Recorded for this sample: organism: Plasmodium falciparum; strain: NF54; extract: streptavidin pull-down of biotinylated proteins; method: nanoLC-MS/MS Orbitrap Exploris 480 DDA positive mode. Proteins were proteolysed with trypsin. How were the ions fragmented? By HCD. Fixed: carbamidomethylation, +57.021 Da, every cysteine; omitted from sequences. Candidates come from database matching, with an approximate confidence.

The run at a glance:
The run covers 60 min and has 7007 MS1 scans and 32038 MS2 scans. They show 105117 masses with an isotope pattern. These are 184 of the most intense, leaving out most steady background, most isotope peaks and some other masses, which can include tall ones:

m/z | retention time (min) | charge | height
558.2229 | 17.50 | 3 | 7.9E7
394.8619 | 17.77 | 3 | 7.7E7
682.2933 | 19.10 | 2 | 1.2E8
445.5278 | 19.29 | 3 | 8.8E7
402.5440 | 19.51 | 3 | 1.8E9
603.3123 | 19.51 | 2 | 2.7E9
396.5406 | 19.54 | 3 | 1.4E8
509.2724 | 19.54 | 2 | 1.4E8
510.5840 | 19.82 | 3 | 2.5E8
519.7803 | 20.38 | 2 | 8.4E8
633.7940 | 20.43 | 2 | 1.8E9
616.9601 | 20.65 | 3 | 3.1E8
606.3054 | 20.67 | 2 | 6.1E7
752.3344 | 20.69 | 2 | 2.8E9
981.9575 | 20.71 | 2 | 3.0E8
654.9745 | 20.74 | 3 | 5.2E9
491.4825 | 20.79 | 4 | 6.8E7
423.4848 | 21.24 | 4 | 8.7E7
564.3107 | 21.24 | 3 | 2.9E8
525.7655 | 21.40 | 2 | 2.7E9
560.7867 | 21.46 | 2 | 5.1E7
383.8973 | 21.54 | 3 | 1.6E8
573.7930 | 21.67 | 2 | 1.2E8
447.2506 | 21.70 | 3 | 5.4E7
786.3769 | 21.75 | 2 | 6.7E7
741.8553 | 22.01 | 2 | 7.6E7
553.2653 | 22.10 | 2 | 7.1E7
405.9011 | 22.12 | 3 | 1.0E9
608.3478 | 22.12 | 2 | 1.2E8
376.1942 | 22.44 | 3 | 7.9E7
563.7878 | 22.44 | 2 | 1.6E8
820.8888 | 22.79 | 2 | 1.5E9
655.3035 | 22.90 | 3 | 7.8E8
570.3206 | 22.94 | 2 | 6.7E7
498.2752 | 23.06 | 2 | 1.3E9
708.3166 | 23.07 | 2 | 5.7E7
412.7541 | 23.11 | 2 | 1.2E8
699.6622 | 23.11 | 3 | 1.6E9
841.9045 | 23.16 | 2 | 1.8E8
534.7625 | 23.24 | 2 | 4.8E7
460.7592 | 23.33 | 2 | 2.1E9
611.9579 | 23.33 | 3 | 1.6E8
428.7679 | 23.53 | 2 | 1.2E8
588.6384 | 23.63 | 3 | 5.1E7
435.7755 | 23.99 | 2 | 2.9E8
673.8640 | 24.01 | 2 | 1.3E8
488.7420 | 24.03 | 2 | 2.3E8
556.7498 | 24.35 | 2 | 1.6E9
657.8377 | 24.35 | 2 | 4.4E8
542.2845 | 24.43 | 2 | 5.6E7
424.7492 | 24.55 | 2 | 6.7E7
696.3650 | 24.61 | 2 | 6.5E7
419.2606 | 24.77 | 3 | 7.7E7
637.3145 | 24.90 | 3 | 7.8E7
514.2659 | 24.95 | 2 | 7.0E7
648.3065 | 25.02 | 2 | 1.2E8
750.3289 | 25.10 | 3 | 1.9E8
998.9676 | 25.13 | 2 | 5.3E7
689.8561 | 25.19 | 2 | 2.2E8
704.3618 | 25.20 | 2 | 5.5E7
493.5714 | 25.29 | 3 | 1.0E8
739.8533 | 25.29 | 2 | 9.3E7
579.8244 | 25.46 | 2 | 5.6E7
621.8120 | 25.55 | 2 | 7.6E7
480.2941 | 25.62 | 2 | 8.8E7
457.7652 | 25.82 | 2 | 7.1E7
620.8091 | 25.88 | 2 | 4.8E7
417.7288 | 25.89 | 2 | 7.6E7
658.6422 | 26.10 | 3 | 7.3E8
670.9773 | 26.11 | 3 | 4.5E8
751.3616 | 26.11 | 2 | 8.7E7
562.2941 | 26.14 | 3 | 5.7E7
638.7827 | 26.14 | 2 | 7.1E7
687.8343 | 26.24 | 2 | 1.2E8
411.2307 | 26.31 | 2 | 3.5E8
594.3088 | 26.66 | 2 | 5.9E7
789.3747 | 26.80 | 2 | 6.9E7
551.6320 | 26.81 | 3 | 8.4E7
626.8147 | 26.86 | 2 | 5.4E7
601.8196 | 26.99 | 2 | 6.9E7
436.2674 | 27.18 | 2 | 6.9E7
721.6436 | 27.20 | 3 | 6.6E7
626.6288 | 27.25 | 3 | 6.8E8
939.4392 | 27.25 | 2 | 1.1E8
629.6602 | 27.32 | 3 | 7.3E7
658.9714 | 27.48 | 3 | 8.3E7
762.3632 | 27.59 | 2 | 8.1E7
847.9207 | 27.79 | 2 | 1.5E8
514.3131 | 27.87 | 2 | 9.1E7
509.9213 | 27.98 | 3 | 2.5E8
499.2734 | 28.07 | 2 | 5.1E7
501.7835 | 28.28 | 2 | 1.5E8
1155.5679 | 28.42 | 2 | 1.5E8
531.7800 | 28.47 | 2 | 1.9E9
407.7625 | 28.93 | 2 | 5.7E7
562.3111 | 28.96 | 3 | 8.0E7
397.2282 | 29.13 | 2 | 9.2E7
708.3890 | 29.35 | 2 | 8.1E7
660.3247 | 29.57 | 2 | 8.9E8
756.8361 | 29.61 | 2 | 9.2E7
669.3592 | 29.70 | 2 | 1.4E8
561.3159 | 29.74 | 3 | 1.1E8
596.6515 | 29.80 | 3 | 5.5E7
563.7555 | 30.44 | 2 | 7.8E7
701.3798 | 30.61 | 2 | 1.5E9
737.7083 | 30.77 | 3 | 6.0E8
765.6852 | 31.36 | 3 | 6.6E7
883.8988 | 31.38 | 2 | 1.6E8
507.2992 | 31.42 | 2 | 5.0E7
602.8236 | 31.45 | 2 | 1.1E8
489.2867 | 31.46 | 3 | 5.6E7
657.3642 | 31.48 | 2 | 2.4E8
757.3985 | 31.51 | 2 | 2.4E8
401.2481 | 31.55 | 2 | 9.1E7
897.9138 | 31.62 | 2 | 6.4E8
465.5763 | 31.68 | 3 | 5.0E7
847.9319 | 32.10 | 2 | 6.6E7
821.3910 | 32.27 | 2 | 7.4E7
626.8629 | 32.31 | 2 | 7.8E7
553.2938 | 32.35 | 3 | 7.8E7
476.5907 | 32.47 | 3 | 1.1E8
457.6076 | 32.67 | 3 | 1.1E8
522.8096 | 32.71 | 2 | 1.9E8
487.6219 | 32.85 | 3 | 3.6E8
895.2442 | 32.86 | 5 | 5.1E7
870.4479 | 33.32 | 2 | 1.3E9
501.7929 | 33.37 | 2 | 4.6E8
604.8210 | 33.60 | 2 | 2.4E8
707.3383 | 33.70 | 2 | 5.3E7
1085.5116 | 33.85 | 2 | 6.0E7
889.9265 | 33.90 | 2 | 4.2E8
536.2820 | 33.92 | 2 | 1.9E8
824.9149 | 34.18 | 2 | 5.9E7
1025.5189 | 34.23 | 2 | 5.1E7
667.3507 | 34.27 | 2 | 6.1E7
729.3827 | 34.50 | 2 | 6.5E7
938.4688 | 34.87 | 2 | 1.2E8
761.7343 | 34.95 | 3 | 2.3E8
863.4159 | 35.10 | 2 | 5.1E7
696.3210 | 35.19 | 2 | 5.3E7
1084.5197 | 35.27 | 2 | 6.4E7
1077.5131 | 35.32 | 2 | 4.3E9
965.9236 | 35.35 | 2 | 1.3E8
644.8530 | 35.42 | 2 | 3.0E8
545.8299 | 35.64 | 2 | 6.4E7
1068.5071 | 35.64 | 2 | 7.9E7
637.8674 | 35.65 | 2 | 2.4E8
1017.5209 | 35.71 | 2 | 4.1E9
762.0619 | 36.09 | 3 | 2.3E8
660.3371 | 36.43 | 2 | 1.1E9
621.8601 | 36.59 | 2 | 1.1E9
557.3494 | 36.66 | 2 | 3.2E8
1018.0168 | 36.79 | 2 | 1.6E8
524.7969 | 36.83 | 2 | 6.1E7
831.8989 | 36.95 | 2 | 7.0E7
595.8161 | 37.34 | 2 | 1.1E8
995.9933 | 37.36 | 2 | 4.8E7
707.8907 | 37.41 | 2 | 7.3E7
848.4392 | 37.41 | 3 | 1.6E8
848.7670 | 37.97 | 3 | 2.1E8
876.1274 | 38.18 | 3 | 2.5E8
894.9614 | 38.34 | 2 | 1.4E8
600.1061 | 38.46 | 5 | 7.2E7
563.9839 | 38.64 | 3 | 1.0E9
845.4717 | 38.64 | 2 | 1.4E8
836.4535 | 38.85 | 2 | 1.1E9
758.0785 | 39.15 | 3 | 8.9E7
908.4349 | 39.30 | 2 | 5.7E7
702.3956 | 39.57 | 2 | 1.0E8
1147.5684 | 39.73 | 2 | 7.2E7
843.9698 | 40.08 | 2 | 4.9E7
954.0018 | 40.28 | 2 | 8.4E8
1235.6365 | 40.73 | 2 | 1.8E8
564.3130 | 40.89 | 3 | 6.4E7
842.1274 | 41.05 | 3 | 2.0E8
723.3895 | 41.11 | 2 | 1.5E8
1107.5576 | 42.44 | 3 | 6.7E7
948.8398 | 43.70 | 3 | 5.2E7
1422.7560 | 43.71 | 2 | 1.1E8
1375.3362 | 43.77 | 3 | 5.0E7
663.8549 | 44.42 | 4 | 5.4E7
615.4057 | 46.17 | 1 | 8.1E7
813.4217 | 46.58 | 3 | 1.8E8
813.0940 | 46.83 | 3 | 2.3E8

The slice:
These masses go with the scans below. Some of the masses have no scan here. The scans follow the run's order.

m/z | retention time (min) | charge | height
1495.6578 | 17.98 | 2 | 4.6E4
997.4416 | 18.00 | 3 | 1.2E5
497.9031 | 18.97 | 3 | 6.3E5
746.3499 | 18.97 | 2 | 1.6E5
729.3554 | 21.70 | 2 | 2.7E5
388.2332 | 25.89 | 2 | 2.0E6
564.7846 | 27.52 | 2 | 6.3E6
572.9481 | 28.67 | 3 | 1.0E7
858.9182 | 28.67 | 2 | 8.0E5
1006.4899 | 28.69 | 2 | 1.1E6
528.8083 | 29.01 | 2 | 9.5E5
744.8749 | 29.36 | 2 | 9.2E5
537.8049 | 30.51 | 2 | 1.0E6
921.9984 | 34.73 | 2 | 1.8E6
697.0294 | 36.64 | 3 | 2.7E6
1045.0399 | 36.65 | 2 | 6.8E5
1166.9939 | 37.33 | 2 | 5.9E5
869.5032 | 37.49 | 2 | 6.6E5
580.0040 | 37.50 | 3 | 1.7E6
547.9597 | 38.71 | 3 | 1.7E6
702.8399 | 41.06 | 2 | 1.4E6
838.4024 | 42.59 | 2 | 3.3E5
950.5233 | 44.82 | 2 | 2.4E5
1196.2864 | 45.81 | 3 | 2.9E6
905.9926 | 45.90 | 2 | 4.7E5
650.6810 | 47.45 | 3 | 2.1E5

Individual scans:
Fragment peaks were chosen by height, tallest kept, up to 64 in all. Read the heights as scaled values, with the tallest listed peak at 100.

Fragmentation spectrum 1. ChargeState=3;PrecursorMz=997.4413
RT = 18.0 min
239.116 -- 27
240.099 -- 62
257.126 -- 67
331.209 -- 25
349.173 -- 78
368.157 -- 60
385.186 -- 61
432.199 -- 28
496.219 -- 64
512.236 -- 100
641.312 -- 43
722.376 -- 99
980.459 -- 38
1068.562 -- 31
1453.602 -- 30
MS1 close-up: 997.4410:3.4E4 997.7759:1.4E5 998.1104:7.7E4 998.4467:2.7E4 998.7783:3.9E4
Peak identities: 239.116 -> b2-H2O; 240.099 -> b2-NH3; 257.126 -> b2; 349.173 -> y3; 368.157 -> b3-NH3; 385.186 -> b3; 496.219 -> b4-NH3; 512.236 -> y4; 722.376 -> y6; 980.459 -> y8; 1453.602 -> y12
Sequence: QQQQQQQQQQQQNDDEEEPIYSDK (fairly confident, 90%)

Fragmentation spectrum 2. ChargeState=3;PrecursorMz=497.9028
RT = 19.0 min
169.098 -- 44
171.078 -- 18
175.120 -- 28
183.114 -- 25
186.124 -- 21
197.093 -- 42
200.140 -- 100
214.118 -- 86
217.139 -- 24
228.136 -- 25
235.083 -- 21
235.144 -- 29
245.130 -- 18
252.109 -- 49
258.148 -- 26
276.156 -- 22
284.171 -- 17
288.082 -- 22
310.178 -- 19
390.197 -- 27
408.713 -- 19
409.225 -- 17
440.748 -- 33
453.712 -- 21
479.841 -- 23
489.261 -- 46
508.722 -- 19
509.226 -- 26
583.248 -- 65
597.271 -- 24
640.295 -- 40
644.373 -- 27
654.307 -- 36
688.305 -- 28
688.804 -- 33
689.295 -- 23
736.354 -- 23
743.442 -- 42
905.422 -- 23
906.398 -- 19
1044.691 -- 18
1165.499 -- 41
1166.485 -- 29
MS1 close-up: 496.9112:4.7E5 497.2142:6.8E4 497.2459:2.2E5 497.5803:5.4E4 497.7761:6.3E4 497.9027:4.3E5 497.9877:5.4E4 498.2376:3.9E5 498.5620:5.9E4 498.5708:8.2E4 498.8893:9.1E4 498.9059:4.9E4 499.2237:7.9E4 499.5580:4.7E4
Peak identities: 186.124 -> a2; 197.093 -> b2-NH3; 214.118 -> b2; 258.148 -> y2-H2O; 276.156 -> y2; 310.178 -> b3-NH3; 390.197 -> y3; 508.722 -> y8-H2O^2; 509.226 -> y8-NH3^2; 583.248 -> y9^2; 654.307 -> y5; 688.305 -> y11-NH3^2; 688.804 -> y11-NH3^2 M+1; 905.422 -> y7; 1165.499 -> y9
Sequence: VNIMENHTYNEK (confident, 99%)

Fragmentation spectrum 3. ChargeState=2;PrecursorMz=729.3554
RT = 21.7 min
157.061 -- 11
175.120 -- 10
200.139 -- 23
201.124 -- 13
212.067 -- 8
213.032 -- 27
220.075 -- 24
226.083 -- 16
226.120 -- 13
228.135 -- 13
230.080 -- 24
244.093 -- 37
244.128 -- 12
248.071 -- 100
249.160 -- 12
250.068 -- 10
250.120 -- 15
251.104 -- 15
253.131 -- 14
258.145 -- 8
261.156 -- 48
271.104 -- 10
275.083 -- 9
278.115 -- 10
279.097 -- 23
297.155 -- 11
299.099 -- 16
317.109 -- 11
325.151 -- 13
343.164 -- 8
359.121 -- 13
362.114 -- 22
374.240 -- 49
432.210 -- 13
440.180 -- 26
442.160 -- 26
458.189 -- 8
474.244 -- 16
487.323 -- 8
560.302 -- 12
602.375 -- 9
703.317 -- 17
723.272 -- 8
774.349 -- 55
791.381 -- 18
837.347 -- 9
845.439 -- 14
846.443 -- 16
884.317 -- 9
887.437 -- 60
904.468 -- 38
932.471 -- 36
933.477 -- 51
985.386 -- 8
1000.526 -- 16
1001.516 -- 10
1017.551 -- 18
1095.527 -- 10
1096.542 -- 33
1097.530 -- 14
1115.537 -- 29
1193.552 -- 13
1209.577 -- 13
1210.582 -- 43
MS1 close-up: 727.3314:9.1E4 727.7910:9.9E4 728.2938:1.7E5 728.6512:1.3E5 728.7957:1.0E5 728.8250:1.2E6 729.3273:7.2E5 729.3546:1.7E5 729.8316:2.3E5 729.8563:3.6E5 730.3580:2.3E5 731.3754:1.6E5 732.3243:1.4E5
Peak identities: 175.120 -> y1; 226.083 -> b2-H2O; 244.093 -> b2; 325.151 -> b3-H2O; 343.164 -> b3; 440.180 -> b4-H2O; 458.189 -> b4; 474.244 -> y4; 703.317 -> y6; 774.349 -> y7; 887.437 -> y8; 1000.526 -> y9; 1097.530 -> y10-H2O; 1115.537 -> y10
Sequence: ENVDIIANDQGNR (confident, 99%)

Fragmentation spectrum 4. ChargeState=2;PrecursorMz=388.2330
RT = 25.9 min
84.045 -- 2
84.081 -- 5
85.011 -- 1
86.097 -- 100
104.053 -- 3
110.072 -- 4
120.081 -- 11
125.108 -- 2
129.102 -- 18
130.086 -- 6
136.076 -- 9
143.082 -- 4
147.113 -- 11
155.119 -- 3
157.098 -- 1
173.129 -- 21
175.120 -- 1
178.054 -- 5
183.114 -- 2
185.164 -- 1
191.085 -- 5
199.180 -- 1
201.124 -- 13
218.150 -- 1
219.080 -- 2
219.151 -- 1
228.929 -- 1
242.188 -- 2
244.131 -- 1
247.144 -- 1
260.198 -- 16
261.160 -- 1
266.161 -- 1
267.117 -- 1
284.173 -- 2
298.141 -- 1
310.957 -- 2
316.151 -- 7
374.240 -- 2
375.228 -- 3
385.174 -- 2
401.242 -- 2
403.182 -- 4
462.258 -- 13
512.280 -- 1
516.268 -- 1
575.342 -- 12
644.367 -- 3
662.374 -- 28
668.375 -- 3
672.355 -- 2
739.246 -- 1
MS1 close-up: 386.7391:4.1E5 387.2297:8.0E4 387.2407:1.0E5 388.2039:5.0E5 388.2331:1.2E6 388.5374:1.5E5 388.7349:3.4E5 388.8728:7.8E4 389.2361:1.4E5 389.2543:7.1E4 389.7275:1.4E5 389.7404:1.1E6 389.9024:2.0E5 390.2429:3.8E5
Peak identities: 84.081 -> imm. K-NH3; 86.097 -> imm. L/I; 129.102 -> y1-H2O; 130.086 -> y1-NH3; 147.113 -> y1; 173.129 -> a2; 183.114 -> b2-H2O; 201.124 -> b2; 242.188 -> y2-H2O; 260.198 -> y2; 298.141 -> int(ISD-H2O); 316.151 -> int(ISD); 375.228 -> y3; 401.242 -> b4; 403.182 -> int(SISD); 462.258 -> y4; 516.268 -> b5; 575.342 -> y5; 644.367 -> y6-H2O; 662.374 -> y6
Sequence: LSISDLK (confident, 99%)

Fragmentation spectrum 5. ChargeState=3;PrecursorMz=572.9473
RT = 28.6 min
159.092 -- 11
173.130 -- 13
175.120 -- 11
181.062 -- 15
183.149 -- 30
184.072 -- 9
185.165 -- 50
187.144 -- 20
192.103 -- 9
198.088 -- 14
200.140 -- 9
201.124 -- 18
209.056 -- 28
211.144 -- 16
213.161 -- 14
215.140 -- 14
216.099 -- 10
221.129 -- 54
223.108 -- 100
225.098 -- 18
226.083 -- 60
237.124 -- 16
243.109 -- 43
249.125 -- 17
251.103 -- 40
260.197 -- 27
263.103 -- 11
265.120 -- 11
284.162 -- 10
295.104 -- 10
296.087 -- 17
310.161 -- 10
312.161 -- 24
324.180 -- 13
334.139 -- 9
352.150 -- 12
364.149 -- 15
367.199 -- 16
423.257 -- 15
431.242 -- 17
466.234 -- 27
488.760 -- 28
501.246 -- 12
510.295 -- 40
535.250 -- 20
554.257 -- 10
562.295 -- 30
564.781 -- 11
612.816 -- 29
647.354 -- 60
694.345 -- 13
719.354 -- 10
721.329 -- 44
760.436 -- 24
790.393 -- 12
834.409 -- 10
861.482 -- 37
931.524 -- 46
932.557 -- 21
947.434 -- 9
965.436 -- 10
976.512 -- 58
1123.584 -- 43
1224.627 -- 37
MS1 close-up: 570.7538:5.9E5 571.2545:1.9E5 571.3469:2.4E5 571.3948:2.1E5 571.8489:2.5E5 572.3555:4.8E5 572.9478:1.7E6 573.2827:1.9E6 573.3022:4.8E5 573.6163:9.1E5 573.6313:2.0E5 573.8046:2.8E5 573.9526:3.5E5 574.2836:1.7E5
Peak identities: 225.098 -> b2-H2O; 226.083 -> b2-NH3; 243.109 -> b2; 260.197 -> y2; 324.180 -> y5^2; 334.139 -> int(SYT-H2O); 352.150 -> int(SYT); 364.149 -> int(TFD); 423.257 -> y3; 431.242 -> y7^2; 488.760 -> y8^2; 501.246 -> int(IHSY); 510.295 -> y4; 562.295 -> y9^2; 612.816 -> y10^2; 647.354 -> y5; 694.345 -> y11^2; 760.436 -> y6; 861.482 -> y7; 976.512 -> y8; 1123.584 -> y9; 1224.627 -> y10
Sequence: NQSYTFDTIHSYIK (confident, 99%)

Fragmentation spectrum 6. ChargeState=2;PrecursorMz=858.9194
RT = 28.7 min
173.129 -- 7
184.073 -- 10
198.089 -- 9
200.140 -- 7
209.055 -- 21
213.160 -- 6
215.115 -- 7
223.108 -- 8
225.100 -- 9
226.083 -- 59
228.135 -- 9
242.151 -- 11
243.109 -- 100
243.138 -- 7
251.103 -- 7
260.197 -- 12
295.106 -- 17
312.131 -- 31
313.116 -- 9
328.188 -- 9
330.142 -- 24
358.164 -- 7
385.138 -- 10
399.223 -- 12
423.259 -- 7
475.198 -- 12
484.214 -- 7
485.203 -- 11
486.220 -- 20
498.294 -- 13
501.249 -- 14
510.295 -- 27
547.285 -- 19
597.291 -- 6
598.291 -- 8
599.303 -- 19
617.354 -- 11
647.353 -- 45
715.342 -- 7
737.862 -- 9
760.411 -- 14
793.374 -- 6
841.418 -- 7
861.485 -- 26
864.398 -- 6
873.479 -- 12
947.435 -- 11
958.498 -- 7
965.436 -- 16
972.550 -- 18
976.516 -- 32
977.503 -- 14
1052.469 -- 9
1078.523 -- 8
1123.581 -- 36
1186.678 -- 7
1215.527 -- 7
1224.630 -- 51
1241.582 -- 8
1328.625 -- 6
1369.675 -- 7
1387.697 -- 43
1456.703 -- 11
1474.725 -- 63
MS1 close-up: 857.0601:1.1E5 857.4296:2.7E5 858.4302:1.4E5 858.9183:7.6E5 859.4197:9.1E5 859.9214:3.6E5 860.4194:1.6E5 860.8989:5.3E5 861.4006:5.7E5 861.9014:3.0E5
Same neutral mass as scan 5, at another charge and at about the same time. The peaks in common include that scan's y2, y3, y4, y5, y7, y8, y9 and y10.
Peak identities: 215.115 -> a2; 223.108 -> int(SY-CO); 225.100 -> b2-H2O; 226.083 -> b2-NH3; 243.109 -> b2; 251.103 -> int(SY); 260.197 -> y2; 312.131 -> b3-H2O; 313.116 -> b3-NH3; 330.142 -> b3; 423.259 -> y3; 475.198 -> b4-H2O; 501.249 -> int(IHSY); 510.295 -> y4; 647.353 -> y5; 737.862 -> y12^2; 793.374 -> y13-NH3^2; 861.485 -> y7; 958.498 -> y8-H2O; 976.516 -> y8; 1052.469 -> b9-H2O; 1123.581 -> y9; 1224.630 -> y10; 1369.675 -> y11-H2O; 1387.697 -> y11; 1456.703 -> y12-H2O; 1474.725 -> y12
Sequence: NQSYTFDTIHSYIK (confident, 99%)
Likely co-fragmented peptide: DGNQDTIVINVPSTSR, charge 2, m/z 858.43; its peaks: 547.285 -> y5; 873.479 -> y8; 972.550 -> y9; 1186.678 -> y11

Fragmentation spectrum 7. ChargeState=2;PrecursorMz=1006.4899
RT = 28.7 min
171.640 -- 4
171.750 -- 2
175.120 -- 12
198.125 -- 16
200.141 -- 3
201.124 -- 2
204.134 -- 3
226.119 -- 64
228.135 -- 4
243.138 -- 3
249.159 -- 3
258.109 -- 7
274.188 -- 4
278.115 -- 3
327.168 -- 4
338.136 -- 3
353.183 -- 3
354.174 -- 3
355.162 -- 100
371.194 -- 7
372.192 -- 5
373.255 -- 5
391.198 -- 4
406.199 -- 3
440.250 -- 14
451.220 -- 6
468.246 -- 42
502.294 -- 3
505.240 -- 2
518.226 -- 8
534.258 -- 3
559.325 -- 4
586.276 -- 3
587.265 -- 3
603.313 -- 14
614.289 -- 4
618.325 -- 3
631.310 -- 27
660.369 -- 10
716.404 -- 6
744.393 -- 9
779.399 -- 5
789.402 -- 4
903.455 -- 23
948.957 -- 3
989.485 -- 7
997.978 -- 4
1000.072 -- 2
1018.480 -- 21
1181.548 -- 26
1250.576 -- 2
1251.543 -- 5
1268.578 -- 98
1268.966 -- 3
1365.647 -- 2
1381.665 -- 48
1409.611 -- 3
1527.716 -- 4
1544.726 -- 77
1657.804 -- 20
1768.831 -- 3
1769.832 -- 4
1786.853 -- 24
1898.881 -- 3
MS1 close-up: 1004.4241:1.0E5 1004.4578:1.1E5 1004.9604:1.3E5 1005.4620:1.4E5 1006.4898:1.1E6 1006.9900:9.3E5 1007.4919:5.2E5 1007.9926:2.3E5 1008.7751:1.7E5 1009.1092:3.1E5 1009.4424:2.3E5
Peak identities: 175.120 -> y1; 198.125 -> a2; 201.124 -> int(IS); 226.119 -> b2; 258.109 -> int(QE); 274.188 -> y2; 327.168 -> a3; 338.136 -> b3-NH3; 353.183 -> int(QEI-H2O); 355.162 -> b3; 371.194 -> int(QEI); 373.255 -> y3; 406.199 -> int(EIY); 440.250 -> a4; 451.220 -> b4-NH3; 468.246 -> b4; 502.294 -> y4; 534.258 -> int(QEIY); 559.325 -> y5; 603.313 -> a5; 614.289 -> b5-NH3; 631.310 -> b5; 660.369 -> y6; 716.404 -> a6; 744.393 -> b6; 903.455 -> y8; 948.957 -> y16-H2O^2; 997.978 -> prec-NH3^2; 1018.480 -> y9; 1181.548 -> y10; 1250.576 -> y11-H2O; 1251.543 -> y11-NH3; 1268.578 -> y11; 1381.665 -> y12; 1544.726 -> y13; 1657.804 -> y14; 1768.831 -> y15-H2O; 1769.832 -> y15-NH3; 1786.853 -> y15
Sequence: PQEIYISYDNETGEVVR (confident, 99%)

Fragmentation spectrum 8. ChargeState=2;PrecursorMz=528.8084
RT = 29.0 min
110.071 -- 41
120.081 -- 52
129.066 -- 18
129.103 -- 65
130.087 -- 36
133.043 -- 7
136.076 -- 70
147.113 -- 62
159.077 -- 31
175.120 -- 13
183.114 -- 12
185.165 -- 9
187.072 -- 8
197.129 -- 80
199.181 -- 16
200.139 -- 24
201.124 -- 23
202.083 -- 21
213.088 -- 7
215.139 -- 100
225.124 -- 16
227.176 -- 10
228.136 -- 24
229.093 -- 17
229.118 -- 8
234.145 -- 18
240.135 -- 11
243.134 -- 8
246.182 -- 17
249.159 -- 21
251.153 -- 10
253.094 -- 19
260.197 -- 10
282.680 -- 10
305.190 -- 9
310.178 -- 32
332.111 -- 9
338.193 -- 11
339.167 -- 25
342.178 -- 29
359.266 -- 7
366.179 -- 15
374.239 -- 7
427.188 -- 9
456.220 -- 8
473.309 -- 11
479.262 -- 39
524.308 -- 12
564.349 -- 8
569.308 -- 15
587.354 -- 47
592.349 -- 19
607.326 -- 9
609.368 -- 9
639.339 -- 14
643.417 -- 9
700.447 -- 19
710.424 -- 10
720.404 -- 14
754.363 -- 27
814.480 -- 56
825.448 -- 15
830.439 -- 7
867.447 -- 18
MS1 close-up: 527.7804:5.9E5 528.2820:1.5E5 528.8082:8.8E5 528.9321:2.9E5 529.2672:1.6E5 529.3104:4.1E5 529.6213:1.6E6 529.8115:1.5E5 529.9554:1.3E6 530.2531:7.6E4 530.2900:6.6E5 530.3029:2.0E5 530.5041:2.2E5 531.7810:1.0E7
Peak identities: 129.103 -> y1-H2O; 130.087 -> y1-NH3; 147.113 -> y1; 215.139 -> a2; 225.124 -> b2-H2O; 243.134 -> b2; 246.182 -> y2; 339.167 -> b3-H2O; 342.178 -> int(NIN); 359.266 -> y3; 456.220 -> int(NINN); 473.309 -> y4; 587.354 -> y5; 814.480 -> y7
Sequence: EININNIVK (confident, 99%)

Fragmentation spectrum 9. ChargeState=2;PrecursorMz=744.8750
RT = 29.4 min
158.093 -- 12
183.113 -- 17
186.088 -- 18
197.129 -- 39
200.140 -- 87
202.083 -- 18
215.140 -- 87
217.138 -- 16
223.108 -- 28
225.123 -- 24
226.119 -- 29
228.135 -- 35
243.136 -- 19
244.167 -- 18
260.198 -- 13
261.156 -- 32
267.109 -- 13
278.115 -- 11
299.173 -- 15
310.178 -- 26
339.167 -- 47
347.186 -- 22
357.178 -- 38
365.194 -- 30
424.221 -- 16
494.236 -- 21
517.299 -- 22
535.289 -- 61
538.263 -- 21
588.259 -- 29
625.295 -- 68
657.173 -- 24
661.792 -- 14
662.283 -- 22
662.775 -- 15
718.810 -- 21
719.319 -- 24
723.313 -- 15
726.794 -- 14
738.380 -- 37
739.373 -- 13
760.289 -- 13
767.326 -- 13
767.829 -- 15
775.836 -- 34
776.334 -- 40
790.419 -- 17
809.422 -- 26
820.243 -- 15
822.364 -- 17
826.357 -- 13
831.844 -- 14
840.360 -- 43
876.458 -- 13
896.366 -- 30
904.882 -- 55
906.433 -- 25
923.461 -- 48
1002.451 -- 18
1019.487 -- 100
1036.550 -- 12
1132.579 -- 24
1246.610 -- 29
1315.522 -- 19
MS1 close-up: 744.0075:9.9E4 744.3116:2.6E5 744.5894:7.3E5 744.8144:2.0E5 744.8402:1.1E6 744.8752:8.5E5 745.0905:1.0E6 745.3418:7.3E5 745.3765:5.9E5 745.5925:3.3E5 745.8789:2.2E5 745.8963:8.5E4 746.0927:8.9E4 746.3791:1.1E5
Peak identities: 215.140 -> a2; 225.123 -> b2-H2O; 243.136 -> b2; 260.198 -> y2; 339.167 -> b3-H2O; 357.178 -> b3; 517.299 -> y4; 790.419 -> y6; 1002.451 -> y8-NH3; 1019.487 -> y8; 1132.579 -> y9; 1246.610 -> y10
Sequence: EININDCIQEIK (confident, 99%)
Likely co-fragmented peptide: NIHEGGDVHTDFNNEEMINAISNYNK, charge 4, m/z 744.59; its peaks: 228.135 -> b2; 261.156 -> y2; 365.194 -> b3; 424.221 -> y3; 494.236 -> b4; 538.263 -> y4; 625.295 -> y5; 723.313 -> b7; 738.380 -> y6; 809.422 -> y7; 923.461 -> y8; 1036.550 -> y9

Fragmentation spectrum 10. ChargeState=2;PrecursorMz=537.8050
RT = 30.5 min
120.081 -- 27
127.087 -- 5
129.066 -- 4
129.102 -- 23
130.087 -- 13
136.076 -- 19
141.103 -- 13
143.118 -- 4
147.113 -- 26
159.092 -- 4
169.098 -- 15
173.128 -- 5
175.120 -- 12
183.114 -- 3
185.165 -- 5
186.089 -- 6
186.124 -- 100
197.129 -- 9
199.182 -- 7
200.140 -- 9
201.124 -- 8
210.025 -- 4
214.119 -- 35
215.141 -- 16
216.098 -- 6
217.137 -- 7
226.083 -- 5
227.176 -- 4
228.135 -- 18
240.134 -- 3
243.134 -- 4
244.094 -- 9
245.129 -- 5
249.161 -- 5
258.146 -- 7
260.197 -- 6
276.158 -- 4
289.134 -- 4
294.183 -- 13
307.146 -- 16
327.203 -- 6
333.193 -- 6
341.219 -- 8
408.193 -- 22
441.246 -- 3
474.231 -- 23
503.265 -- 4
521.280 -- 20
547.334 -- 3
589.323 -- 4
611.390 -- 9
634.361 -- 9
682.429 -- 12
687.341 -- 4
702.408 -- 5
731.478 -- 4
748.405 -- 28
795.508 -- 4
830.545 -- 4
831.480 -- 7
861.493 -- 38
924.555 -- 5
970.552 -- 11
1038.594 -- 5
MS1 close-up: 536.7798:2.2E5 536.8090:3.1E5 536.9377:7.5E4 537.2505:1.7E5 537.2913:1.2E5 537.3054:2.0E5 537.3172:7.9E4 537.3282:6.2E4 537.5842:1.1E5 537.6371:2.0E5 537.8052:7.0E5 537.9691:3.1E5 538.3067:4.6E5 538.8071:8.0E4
Peak identities: 129.102 -> y1-H2O; 130.087 -> y1-NH3; 147.113 -> y1; 186.124 -> a2; 197.129 -> int(LT-H2O); 199.182 -> int(IL-CO); 200.140 -> int(IN-CO); 214.119 -> b2; 215.141 -> int(LT); 227.176 -> int(IL); 228.135 -> int(IN); 289.134 -> y2-H2O; 307.146 -> y2; 327.203 -> b3; 341.219 -> int(INI); 408.193 -> y3; 441.246 -> b4; 503.265 -> y4-H2O; 521.280 -> y4; 634.361 -> y5; 748.405 -> y6; 861.493 -> y7
Sequence: NVINILTCK (confident, 99%)

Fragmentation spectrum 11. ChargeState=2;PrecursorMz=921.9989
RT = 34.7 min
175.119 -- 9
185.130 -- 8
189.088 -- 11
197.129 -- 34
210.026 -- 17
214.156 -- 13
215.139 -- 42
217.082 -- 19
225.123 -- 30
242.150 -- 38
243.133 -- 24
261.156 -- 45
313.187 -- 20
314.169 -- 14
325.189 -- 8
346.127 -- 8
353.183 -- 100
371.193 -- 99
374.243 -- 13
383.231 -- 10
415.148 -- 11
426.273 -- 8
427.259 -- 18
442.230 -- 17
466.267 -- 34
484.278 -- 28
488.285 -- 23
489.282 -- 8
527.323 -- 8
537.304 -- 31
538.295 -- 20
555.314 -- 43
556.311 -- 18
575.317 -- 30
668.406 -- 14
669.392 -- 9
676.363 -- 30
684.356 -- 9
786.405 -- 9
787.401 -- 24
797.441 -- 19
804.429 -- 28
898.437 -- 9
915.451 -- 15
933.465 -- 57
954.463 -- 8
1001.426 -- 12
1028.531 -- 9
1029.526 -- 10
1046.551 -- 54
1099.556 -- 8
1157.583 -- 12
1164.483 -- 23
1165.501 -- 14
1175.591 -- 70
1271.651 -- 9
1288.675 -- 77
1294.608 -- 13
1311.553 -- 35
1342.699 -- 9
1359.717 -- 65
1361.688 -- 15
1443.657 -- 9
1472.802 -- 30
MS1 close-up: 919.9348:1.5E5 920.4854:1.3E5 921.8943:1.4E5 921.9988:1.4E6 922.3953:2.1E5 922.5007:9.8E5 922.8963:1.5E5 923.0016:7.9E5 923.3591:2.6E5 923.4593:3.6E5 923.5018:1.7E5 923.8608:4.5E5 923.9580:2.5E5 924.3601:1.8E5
Peak identities: 185.130 -> int(LA); 189.088 -> int(TS); 214.156 -> int(IQ-CO); 215.139 -> a2; 225.123 -> b2-H2O; 242.150 -> int(IQ); 243.133 -> b2; 261.156 -> y2; 313.187 -> int(QLA); 314.169 -> int(ALE); 353.183 -> b3-H2O; 371.193 -> b3; 374.243 -> y3; 426.273 -> int(IQLA); 427.259 -> int(LALE); 466.267 -> b4-H2O; 484.278 -> b4; 488.285 -> y4; 527.323 -> a5; 537.304 -> b5-H2O; 538.295 -> b5-NH3; 555.314 -> b5; 575.317 -> y5; 668.406 -> b6; 676.363 -> y6; 786.405 -> y7-H2O; 787.401 -> y7-NH3; 797.441 -> b7; 804.429 -> y7; 915.451 -> y8-H2O; 933.465 -> y8; 1028.531 -> y9-H2O; 1029.526 -> y9-NH3; 1046.551 -> y9; 1157.583 -> y10-H2O; 1175.591 -> y10; 1271.651 -> y11-NH3; 1288.675 -> y11; 1342.699 -> y12-NH3; 1359.717 -> y12; 1472.802 -> y13
Sequence: EIQLALELEQTSNINK (confident, 99%)

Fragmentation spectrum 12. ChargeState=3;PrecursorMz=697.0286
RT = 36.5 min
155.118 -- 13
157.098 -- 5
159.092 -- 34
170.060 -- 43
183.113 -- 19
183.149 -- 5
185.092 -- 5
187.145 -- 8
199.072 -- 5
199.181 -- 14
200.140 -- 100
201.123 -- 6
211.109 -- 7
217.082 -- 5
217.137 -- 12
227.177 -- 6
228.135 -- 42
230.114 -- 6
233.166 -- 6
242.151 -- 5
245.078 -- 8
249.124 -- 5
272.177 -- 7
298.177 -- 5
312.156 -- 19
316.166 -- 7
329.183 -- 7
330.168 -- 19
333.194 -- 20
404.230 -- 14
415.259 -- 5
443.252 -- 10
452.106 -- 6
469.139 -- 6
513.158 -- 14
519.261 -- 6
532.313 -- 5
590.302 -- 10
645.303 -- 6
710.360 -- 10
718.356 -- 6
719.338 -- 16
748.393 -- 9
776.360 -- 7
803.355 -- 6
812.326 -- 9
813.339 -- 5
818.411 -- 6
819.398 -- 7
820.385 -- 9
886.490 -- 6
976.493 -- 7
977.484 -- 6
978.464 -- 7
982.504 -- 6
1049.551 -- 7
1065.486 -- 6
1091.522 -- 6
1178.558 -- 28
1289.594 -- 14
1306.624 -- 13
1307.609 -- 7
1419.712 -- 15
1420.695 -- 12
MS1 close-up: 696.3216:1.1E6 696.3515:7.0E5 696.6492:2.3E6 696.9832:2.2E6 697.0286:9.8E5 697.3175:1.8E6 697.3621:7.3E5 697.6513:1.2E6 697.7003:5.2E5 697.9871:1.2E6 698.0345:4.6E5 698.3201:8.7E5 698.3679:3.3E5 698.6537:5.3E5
Peak identities: 200.140 -> a2; 211.109 -> b2-NH3; 228.135 -> b2; 312.156 -> int(IDT-H2O); 329.183 -> int(LQS); 330.168 -> int(IDT); 443.252 -> int(IIDT); 532.313 -> y4; 645.303 -> y11-NH3^2; 710.360 -> y12^2; 748.393 -> y6; 976.493 -> y8; 1091.522 -> y9; 1178.558 -> y10; 1289.594 -> y11-NH3; 1306.624 -> y11; 1419.712 -> y12
Sequence: NIIDTILQSDDITDEQKK (fairly confident, 90%)

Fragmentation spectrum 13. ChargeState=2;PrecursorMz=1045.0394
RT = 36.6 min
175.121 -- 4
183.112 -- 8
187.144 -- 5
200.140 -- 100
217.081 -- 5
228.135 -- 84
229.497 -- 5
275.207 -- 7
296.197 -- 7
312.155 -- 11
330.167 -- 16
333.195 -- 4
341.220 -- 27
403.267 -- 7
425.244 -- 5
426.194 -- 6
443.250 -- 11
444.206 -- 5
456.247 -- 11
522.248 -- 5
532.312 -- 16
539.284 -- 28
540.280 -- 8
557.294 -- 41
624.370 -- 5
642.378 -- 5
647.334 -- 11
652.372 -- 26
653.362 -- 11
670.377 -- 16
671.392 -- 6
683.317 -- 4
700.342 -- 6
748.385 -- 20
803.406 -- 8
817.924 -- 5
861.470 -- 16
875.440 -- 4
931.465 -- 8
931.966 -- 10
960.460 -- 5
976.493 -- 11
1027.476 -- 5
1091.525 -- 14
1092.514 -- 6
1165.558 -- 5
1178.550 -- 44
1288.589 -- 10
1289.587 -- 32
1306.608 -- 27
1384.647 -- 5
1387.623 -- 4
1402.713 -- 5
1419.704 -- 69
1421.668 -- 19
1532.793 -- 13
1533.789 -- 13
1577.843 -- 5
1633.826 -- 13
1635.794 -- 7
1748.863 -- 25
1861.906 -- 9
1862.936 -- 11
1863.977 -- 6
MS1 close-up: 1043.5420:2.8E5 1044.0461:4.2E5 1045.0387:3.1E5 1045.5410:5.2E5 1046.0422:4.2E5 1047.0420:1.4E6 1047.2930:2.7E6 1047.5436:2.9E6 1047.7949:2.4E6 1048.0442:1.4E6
Same neutral mass as scan 12, at another charge and at about the same time. Recurring here: scan 12's b2, y4, y6, y8, y9, y10, y11 and y12.
Peak identities: 200.140 -> a2; 217.081 -> int(DT); 228.135 -> b2; 275.207 -> y2; 312.155 -> int(IDT-H2O); 330.167 -> int(IDT); 341.220 -> b3; 403.267 -> y3; 443.250 -> int(IIDT); 456.247 -> b4; 532.312 -> y4; 539.284 -> b5-H2O; 557.294 -> b5; 647.334 -> y5; 652.372 -> b6-H2O; 653.362 -> b6-NH3; 670.377 -> b6; 748.385 -> y6; 861.470 -> y7; 931.465 -> y16^2; 931.966 -> y16^2 M+1; 976.493 -> y8; 1091.525 -> y9; 1178.550 -> y10; 1288.589 -> y11-H2O; 1289.587 -> y11-NH3; 1306.608 -> y11; 1419.704 -> y12; 1532.793 -> y13; 1533.789 -> y13 M+1; 1633.826 -> y14; 1748.863 -> y15; 1861.906 -> y16
Sequence: NIIDTILQSDDITDEQKK (confident, 99%)

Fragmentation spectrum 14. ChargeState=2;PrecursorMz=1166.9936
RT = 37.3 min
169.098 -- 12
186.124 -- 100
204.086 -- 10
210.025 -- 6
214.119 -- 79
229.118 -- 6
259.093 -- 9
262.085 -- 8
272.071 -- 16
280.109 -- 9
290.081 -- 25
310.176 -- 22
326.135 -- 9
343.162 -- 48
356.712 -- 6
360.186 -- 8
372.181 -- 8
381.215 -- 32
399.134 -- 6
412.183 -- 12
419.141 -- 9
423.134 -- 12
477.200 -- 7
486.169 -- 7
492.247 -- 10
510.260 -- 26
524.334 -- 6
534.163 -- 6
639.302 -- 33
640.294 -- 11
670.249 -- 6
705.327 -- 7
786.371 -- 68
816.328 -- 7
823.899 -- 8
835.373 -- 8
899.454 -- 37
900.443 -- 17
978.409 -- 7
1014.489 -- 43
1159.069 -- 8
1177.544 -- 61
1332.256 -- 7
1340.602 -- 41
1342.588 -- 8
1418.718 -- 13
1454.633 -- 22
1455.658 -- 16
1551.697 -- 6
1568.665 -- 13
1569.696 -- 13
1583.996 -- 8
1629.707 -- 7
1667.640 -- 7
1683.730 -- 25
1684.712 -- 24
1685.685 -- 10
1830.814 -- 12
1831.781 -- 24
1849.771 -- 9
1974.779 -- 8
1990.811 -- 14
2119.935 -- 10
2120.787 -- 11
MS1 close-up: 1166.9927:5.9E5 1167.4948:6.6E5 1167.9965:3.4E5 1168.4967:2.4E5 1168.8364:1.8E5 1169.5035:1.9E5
Peak identities: 186.124 -> a2; 214.119 -> b2; 229.118 -> int(VE); 259.093 -> int(EE); 262.085 -> int(EC-CO); 272.071 -> int(EC-H2O); 290.081 -> int(EC); 310.176 -> y2; 326.135 -> b3-NH3; 343.162 -> b3; 381.215 -> y3; 423.134 -> int(CFD); 477.200 -> int(FEEA); 486.169 -> b4-NH3; 492.247 -> y4-H2O; 510.260 -> y4; 639.302 -> y5; 786.371 -> y6; 899.454 -> y7; 1014.489 -> y8; 1177.544 -> y9; 1340.602 -> y10; 1454.633 -> y11; 1568.665 -> y12; 1683.730 -> y13; 1830.814 -> y14; 1990.811 -> y15
Sequence: NVECFDNNYYDIFEEAYK (confident, 99%)

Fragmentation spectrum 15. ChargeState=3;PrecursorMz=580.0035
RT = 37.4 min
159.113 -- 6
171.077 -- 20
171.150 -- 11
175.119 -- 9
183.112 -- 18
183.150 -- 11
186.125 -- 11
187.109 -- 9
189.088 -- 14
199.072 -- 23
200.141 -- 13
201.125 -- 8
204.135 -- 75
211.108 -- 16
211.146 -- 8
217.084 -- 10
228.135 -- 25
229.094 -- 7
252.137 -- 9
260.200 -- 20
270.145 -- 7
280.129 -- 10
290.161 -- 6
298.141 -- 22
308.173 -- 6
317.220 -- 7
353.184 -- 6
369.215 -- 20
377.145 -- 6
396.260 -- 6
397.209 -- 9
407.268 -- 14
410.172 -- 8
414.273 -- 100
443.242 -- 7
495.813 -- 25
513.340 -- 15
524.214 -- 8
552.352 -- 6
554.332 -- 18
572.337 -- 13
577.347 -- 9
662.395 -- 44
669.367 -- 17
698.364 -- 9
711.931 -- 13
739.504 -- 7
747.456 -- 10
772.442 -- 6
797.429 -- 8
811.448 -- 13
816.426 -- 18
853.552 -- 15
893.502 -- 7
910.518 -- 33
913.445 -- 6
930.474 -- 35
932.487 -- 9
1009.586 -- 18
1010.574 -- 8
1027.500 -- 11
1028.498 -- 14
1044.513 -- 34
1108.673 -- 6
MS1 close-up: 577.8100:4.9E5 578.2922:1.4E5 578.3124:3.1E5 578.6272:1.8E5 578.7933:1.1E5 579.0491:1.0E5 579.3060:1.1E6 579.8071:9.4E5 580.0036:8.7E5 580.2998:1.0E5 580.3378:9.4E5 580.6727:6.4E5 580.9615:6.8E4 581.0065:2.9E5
Peak identities: 159.113 -> y3^2; 183.150 -> int(PI-CO); 186.125 -> y2-H2O; 187.109 -> y2-NH3; 189.088 -> a2; 199.072 -> b2-H2O; 204.135 -> y2; 211.146 -> int(PI); 217.084 -> b2; 298.141 -> b3-H2O; 308.173 -> int(GLH); 317.220 -> y3; 396.260 -> y4-H2O; 397.209 -> b4-H2O; 414.273 -> y4; 495.813 -> y9^2; 513.340 -> y5; 552.352 -> y10^2; 662.395 -> y12^2; 711.931 -> y13^2; 739.504 -> y7; 853.552 -> y8
Sequence: ESVVYGLHNLLVPIGK (confident, 99%)
Likely co-fragmented peptide: INNFDFFLK, charge 2, m/z 579.31; its peaks: 228.135 -> b2; 260.200 -> y2; 407.268 -> y3; 554.332 -> y4; 669.367 -> y5; 930.474 -> y7; 1044.513 -> y8

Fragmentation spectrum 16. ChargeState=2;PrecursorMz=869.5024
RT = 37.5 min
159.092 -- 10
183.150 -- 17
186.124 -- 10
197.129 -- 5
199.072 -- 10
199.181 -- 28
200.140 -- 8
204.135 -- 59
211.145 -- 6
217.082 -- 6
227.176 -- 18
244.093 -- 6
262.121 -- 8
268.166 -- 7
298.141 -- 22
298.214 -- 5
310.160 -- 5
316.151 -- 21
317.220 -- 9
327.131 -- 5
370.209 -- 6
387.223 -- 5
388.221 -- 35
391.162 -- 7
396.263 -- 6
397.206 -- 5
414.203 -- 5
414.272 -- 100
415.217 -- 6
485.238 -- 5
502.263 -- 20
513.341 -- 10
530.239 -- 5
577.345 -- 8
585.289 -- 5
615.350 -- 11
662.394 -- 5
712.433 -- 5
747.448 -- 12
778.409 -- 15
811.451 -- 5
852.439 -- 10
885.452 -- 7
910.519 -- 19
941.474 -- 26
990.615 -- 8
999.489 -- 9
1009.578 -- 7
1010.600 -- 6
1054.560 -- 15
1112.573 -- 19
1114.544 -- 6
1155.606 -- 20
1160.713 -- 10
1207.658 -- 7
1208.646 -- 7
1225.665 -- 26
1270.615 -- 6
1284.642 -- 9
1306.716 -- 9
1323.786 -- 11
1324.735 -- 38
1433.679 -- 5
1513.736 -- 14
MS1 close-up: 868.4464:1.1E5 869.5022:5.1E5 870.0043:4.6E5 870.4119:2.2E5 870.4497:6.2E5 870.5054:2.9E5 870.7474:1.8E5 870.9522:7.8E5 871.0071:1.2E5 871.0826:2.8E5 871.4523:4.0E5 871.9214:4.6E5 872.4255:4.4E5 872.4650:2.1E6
The same neutral mass as scan 15, in a different charge state and at about the same time. Recurring here: that scan's b2, y2, y3, y4, y5 and y12^2.
Peak identities: 183.150 -> int(PI-CO); 186.124 -> y2-H2O; 197.129 -> int(VP); 199.072 -> b2-H2O; 204.135 -> y2; 211.145 -> int(PI); 217.082 -> b2; 268.166 -> int(PIG); 298.141 -> b3-H2O; 316.151 -> b3; 317.220 -> y3; 387.223 -> a4; 396.263 -> y4-H2O; 397.206 -> b4-H2O; 414.272 -> y4; 415.217 -> b4; 513.341 -> y5; 662.394 -> y12^2; 885.452 -> b8; 990.615 -> y9; 999.489 -> b9; 1112.573 -> b10; 1160.713 -> y11; 1207.658 -> b11-H2O; 1208.646 -> b11-NH3; 1225.665 -> b11; 1306.716 -> b12-H2O; 1323.786 -> y12; 1324.735 -> b12
Sequence: ESVVYGLHNLLVPIGK (confident, 99%)
Likely co-fragmented peptide: LLDNETLYYLNPSGK, charge 2, m/z 870.45; its peaks: 227.176 -> b2; 388.221 -> y4; 502.263 -> y5; 585.289 -> b5; 615.350 -> y6; 778.409 -> y7; 941.474 -> y8; 1054.560 -> y9; 1155.606 -> y10; 1284.642 -> y11

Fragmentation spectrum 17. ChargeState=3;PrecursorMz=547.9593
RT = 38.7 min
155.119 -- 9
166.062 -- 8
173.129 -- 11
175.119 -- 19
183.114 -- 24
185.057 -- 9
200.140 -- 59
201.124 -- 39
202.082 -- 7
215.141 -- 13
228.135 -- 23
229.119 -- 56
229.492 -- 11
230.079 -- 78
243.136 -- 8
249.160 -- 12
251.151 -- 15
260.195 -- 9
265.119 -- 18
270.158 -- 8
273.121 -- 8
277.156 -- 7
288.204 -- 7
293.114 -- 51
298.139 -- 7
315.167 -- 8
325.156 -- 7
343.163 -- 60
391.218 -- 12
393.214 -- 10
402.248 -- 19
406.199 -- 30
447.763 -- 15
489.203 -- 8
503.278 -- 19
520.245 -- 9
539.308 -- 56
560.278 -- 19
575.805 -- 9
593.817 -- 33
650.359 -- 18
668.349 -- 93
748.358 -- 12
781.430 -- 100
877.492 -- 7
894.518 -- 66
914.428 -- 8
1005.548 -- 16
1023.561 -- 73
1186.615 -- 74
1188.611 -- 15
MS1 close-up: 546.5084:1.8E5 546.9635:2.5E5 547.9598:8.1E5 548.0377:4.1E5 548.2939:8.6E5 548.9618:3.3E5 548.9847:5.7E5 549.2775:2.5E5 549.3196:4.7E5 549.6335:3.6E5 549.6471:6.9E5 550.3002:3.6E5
Peak identities: 175.119 -> y1; 200.140 -> int(NI-CO); 201.124 -> a2; 202.082 -> int(DN-CO); 215.141 -> int(EI-CO); 228.135 -> int(NI); 229.119 -> b2; 230.079 -> int(DN); 243.136 -> int(EI); 249.160 -> int(IY-CO); 265.119 -> int(YE-CO); 270.158 -> y4^2; 277.156 -> int(IY); 288.204 -> y2; 293.114 -> int(YE); 315.167 -> a3; 325.156 -> b3-H2O; 343.163 -> b3; 391.218 -> y6^2; 402.248 -> y3; 406.199 -> int(IYE); 447.763 -> y7^2; 503.278 -> y8-H2O^2; 520.245 -> int(NIYE); 539.308 -> y4; 593.817 -> y9^2; 650.359 -> y10^2; 668.349 -> y5; 748.358 -> b6; 781.430 -> y6; 877.492 -> y7-NH3; 894.518 -> y7; 1005.548 -> y8-H2O; 1023.561 -> y8; 1186.615 -> y9
Sequence: IDNIYEIIEHNLR (confident, 99%)

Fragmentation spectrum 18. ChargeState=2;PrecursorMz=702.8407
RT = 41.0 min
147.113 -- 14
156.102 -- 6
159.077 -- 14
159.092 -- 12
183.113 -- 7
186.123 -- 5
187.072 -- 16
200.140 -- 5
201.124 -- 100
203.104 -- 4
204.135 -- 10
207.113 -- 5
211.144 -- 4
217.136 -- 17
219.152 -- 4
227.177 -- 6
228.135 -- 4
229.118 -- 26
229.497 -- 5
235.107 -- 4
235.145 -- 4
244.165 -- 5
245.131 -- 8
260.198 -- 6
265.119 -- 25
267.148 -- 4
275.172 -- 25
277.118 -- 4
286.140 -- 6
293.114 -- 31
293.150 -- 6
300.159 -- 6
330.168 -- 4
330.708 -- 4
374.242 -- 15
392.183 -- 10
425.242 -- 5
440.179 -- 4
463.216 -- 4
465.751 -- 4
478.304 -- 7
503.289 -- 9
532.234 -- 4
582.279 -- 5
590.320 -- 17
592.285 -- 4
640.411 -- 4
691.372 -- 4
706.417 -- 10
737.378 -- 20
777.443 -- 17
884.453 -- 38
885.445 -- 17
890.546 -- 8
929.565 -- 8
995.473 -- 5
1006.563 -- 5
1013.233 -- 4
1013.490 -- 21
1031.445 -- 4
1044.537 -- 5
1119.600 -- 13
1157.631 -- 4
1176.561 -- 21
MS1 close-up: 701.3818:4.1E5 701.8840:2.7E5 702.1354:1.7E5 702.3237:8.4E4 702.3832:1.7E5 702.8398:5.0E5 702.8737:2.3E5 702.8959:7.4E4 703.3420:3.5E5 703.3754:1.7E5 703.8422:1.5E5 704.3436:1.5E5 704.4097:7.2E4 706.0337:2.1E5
Peak identities: 147.113 -> y1; 186.123 -> y2-H2O; 201.124 -> a2; 204.135 -> y2; 207.113 -> int(FS-CO); 228.135 -> int(VAG); 229.118 -> b2; 235.107 -> int(FS); 265.119 -> int(YE-CO); 275.172 -> y3; 277.118 -> int(EF); 293.114 -> int(YE); 374.242 -> y4; 392.183 -> b3; 463.216 -> int(FSEV); 503.289 -> y5; 590.320 -> y6; 737.378 -> y7; 884.453 -> y8; 995.473 -> y9-H2O; 1013.490 -> y9; 1031.445 -> b8; 1176.561 -> y10
Sequence: DIYEFFSEVAGK (confident, 99%)

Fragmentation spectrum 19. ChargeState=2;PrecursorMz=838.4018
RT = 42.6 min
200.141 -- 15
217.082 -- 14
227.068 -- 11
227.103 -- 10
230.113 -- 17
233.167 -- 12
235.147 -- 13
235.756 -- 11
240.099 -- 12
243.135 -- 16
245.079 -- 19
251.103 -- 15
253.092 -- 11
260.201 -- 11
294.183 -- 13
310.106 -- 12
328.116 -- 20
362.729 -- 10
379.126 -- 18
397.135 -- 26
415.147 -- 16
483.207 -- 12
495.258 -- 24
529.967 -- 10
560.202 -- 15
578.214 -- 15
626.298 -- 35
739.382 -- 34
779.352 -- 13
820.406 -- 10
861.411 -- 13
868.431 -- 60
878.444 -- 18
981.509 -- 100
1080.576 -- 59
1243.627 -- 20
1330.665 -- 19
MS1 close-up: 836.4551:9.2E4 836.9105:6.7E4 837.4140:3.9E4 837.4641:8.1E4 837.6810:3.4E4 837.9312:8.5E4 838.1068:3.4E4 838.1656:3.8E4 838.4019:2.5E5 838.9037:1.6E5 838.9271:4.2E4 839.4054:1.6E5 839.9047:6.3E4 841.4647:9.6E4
Peak identities: 217.082 -> a2; 227.068 -> b2-H2O; 243.135 -> int(IE); 245.079 -> b2; 251.103 -> int(SY); 294.183 -> y2; 328.116 -> b3-H2O; 415.147 -> b4-H2O; 495.258 -> y4; 578.214 -> b5-H2O; 626.298 -> y5; 739.382 -> y6; 868.431 -> y7; 981.509 -> y8; 1080.576 -> y9; 1243.627 -> y10; 1330.665 -> y11
Sequence: EDTSYVIELMNSFK (confident, 99%)

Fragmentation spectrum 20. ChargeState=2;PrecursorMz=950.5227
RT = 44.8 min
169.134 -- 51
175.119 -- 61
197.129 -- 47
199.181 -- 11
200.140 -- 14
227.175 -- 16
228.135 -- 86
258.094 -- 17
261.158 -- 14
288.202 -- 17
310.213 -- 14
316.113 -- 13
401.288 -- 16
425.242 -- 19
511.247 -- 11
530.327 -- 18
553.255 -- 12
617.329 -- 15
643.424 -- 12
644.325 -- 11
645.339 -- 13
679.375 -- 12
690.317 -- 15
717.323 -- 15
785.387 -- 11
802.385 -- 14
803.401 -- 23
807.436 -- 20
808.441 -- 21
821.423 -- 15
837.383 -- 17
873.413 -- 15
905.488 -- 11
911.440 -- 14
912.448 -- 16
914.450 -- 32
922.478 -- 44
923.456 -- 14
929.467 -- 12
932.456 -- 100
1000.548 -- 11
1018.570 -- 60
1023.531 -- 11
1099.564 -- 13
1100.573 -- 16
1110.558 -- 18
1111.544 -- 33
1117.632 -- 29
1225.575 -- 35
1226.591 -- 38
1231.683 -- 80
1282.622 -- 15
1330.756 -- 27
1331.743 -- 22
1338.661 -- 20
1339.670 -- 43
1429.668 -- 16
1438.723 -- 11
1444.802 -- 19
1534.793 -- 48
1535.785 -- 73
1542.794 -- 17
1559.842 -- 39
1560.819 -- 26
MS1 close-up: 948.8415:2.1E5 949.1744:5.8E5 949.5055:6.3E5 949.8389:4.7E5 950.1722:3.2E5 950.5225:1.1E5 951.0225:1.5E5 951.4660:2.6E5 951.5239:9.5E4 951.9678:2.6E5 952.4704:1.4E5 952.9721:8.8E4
Peak identities: 175.119 -> y1; 200.140 -> a2; 228.135 -> b2; 288.202 -> y2; 401.288 -> y3; 530.327 -> y4; 553.255 -> b5-NH3; 643.424 -> y5; 1000.548 -> y8-H2O; 1018.570 -> y8; 1110.558 -> b10; 1117.632 -> y9; 1231.683 -> y10; 1330.756 -> y11; 1444.802 -> y12; 1542.794 -> y13-NH3; 1559.842 -> y13
Sequence: INLN[+0.9840]NVNVNNFIELIR (fairly confident, 95%)

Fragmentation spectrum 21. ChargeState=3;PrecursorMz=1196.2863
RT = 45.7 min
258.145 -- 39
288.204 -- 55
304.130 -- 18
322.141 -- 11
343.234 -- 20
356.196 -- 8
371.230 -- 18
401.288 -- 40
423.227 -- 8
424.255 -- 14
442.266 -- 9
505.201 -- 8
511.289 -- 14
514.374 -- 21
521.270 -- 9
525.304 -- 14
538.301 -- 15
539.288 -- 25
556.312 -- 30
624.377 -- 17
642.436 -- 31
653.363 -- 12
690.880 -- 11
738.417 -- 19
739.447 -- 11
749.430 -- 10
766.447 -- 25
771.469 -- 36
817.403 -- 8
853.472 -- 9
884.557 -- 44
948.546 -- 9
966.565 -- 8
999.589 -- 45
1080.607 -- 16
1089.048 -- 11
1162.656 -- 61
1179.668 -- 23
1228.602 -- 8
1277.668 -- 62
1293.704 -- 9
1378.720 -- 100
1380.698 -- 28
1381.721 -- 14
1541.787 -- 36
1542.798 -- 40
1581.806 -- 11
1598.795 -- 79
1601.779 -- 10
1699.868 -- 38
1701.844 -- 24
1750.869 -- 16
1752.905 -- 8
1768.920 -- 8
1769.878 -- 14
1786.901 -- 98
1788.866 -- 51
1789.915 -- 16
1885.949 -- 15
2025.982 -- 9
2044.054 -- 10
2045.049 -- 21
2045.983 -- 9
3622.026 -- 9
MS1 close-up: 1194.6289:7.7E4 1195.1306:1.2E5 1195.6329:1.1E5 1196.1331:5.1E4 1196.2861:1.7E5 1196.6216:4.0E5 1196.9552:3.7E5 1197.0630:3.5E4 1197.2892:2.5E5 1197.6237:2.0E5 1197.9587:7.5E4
Peak identities: 258.145 -> b3; 288.204 -> y2; 304.130 -> int(YGT-H2O); 322.141 -> int(YGT); 343.234 -> a4; 356.196 -> int(GIAN); 371.230 -> b4; 401.288 -> y3; 424.255 -> b5-H2O; 442.266 -> b5; 514.374 -> y4; 525.304 -> int(PISLN); 538.301 -> b6-H2O; 539.288 -> b6-NH3; 556.312 -> b6; 624.377 -> int(PISLNV); 642.436 -> y5; 653.363 -> b7; 749.430 -> b8-NH3; 766.447 -> b8; 771.469 -> y6; 853.472 -> b9; 884.557 -> y7; 948.546 -> b10-H2O; 966.565 -> b10; 999.589 -> y8; 1080.607 -> b11; 1162.656 -> y9; 1179.668 -> b12; 1277.668 -> y10; 1293.704 -> b13; 1378.720 -> y11; 1541.787 -> y12; 1542.798 -> y12 M+1; 1581.806 -> y13-NH3; 1598.795 -> y13; 1699.868 -> y14; 1769.878 -> y15-NH3; 1786.901 -> y15; 1885.949 -> y16; 2025.982 -> y18-H2O; 2044.054 -> y18; 2045.049 -> y18 M+1
Sequence: SIGIANPISLNVNSYGTVSTGYTDYDLEQIILR (confident, 99%)

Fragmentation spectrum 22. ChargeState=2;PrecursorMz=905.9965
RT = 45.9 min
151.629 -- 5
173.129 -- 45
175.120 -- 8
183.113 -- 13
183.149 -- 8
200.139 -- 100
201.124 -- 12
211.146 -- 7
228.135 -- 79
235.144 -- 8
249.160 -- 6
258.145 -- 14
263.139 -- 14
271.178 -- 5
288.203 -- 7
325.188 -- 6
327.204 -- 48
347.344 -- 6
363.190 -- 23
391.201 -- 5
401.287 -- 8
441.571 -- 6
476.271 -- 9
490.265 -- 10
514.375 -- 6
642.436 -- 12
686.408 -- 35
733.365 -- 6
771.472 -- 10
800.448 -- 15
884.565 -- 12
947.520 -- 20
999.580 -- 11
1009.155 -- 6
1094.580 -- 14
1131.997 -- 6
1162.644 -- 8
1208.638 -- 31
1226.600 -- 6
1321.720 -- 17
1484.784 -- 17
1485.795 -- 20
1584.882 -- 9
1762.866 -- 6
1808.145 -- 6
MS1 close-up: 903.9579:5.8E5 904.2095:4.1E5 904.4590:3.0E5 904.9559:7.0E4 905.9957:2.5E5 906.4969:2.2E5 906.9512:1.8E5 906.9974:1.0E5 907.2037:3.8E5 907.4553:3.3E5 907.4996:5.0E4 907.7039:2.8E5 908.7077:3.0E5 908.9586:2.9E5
Peak identities: 173.129 -> int(LS-CO); 183.113 -> int(LS-H2O); 183.149 -> int(PL-CO); 200.139 -> a2; 201.124 -> int(LS); 211.146 -> int(PL); 228.135 -> b2; 235.144 -> int(VY-CO); 258.145 -> y2-H2O; 263.139 -> int(VY); 325.188 -> int(NPL); 327.204 -> b3; 363.190 -> y3; 391.201 -> int(YLN); 476.271 -> y4; 490.265 -> b4; 686.408 -> y6; 800.448 -> y7; 947.520 -> y8; 1094.580 -> y9; 1208.638 -> y10; 1321.720 -> y11; 1484.784 -> y12; 1485.795 -> y12 M+1
Sequence: NIVYLNFFNPLLSEK (confident, 99%)

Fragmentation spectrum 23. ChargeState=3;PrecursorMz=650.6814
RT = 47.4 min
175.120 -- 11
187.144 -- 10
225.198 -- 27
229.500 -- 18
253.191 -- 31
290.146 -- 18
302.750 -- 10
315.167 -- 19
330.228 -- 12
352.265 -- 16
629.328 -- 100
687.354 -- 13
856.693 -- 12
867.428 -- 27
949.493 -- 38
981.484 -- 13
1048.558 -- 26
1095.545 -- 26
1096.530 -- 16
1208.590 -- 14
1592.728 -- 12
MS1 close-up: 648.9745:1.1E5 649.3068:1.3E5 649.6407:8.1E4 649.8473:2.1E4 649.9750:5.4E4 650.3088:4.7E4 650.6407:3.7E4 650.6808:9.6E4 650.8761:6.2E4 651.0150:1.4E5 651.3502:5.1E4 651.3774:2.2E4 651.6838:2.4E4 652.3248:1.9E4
Peak identities: 175.120 -> y1; 290.146 -> y2; 315.167 -> y5^2; 629.328 -> y5; 867.428 -> b7; 1095.545 -> b9
Sequence: KDTFDFLIDLIPLEDR (fairly confident, 90%)

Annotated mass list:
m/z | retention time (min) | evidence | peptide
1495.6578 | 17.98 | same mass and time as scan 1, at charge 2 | QQQQQQQQQQQQNDDEEEPIYSDK
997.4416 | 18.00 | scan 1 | QQQQQQQQQQQQNDDEEEPIYSDK
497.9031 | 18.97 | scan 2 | VNIMENHTYNEK
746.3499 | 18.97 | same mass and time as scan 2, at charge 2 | VNIMENHTYNEK
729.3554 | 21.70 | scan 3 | ENVDIIANDQGNR
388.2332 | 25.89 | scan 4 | LSISDLK
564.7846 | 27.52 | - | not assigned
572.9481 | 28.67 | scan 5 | NQSYTFDTIHSYIK
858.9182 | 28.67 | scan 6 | NQSYTFDTIHSYIK
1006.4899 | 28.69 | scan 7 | PQEIYISYDNETGEVVR
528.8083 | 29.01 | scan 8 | EININNIVK
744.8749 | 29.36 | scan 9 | EININDCIQEIK
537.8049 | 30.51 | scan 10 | NVINILTCK
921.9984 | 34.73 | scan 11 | EIQLALELEQTSNINK
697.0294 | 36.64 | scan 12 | NIIDTILQSDDITDEQKK
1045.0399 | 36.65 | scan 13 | NIIDTILQSDDITDEQKK
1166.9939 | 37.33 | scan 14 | NVECFDNNYYDIFEEAYK
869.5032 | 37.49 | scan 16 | ESVVYGLHNLLVPIGK
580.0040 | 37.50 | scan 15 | ESVVYGLHNLLVPIGK
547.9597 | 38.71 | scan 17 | IDNIYEIIEHNLR
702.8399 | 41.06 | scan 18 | DIYEFFSEVAGK
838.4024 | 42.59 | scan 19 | EDTSYVIELMNSFK
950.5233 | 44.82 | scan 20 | INLN[+0.9840]NVNVNNFIELIR
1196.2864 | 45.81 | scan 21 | SIGIANPISLNVNSYGTVSTGYTDYDLEQIILR
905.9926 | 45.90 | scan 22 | NIVYLNFFNPLLSEK
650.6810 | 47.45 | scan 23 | KDTFDFLIDLIPLEDR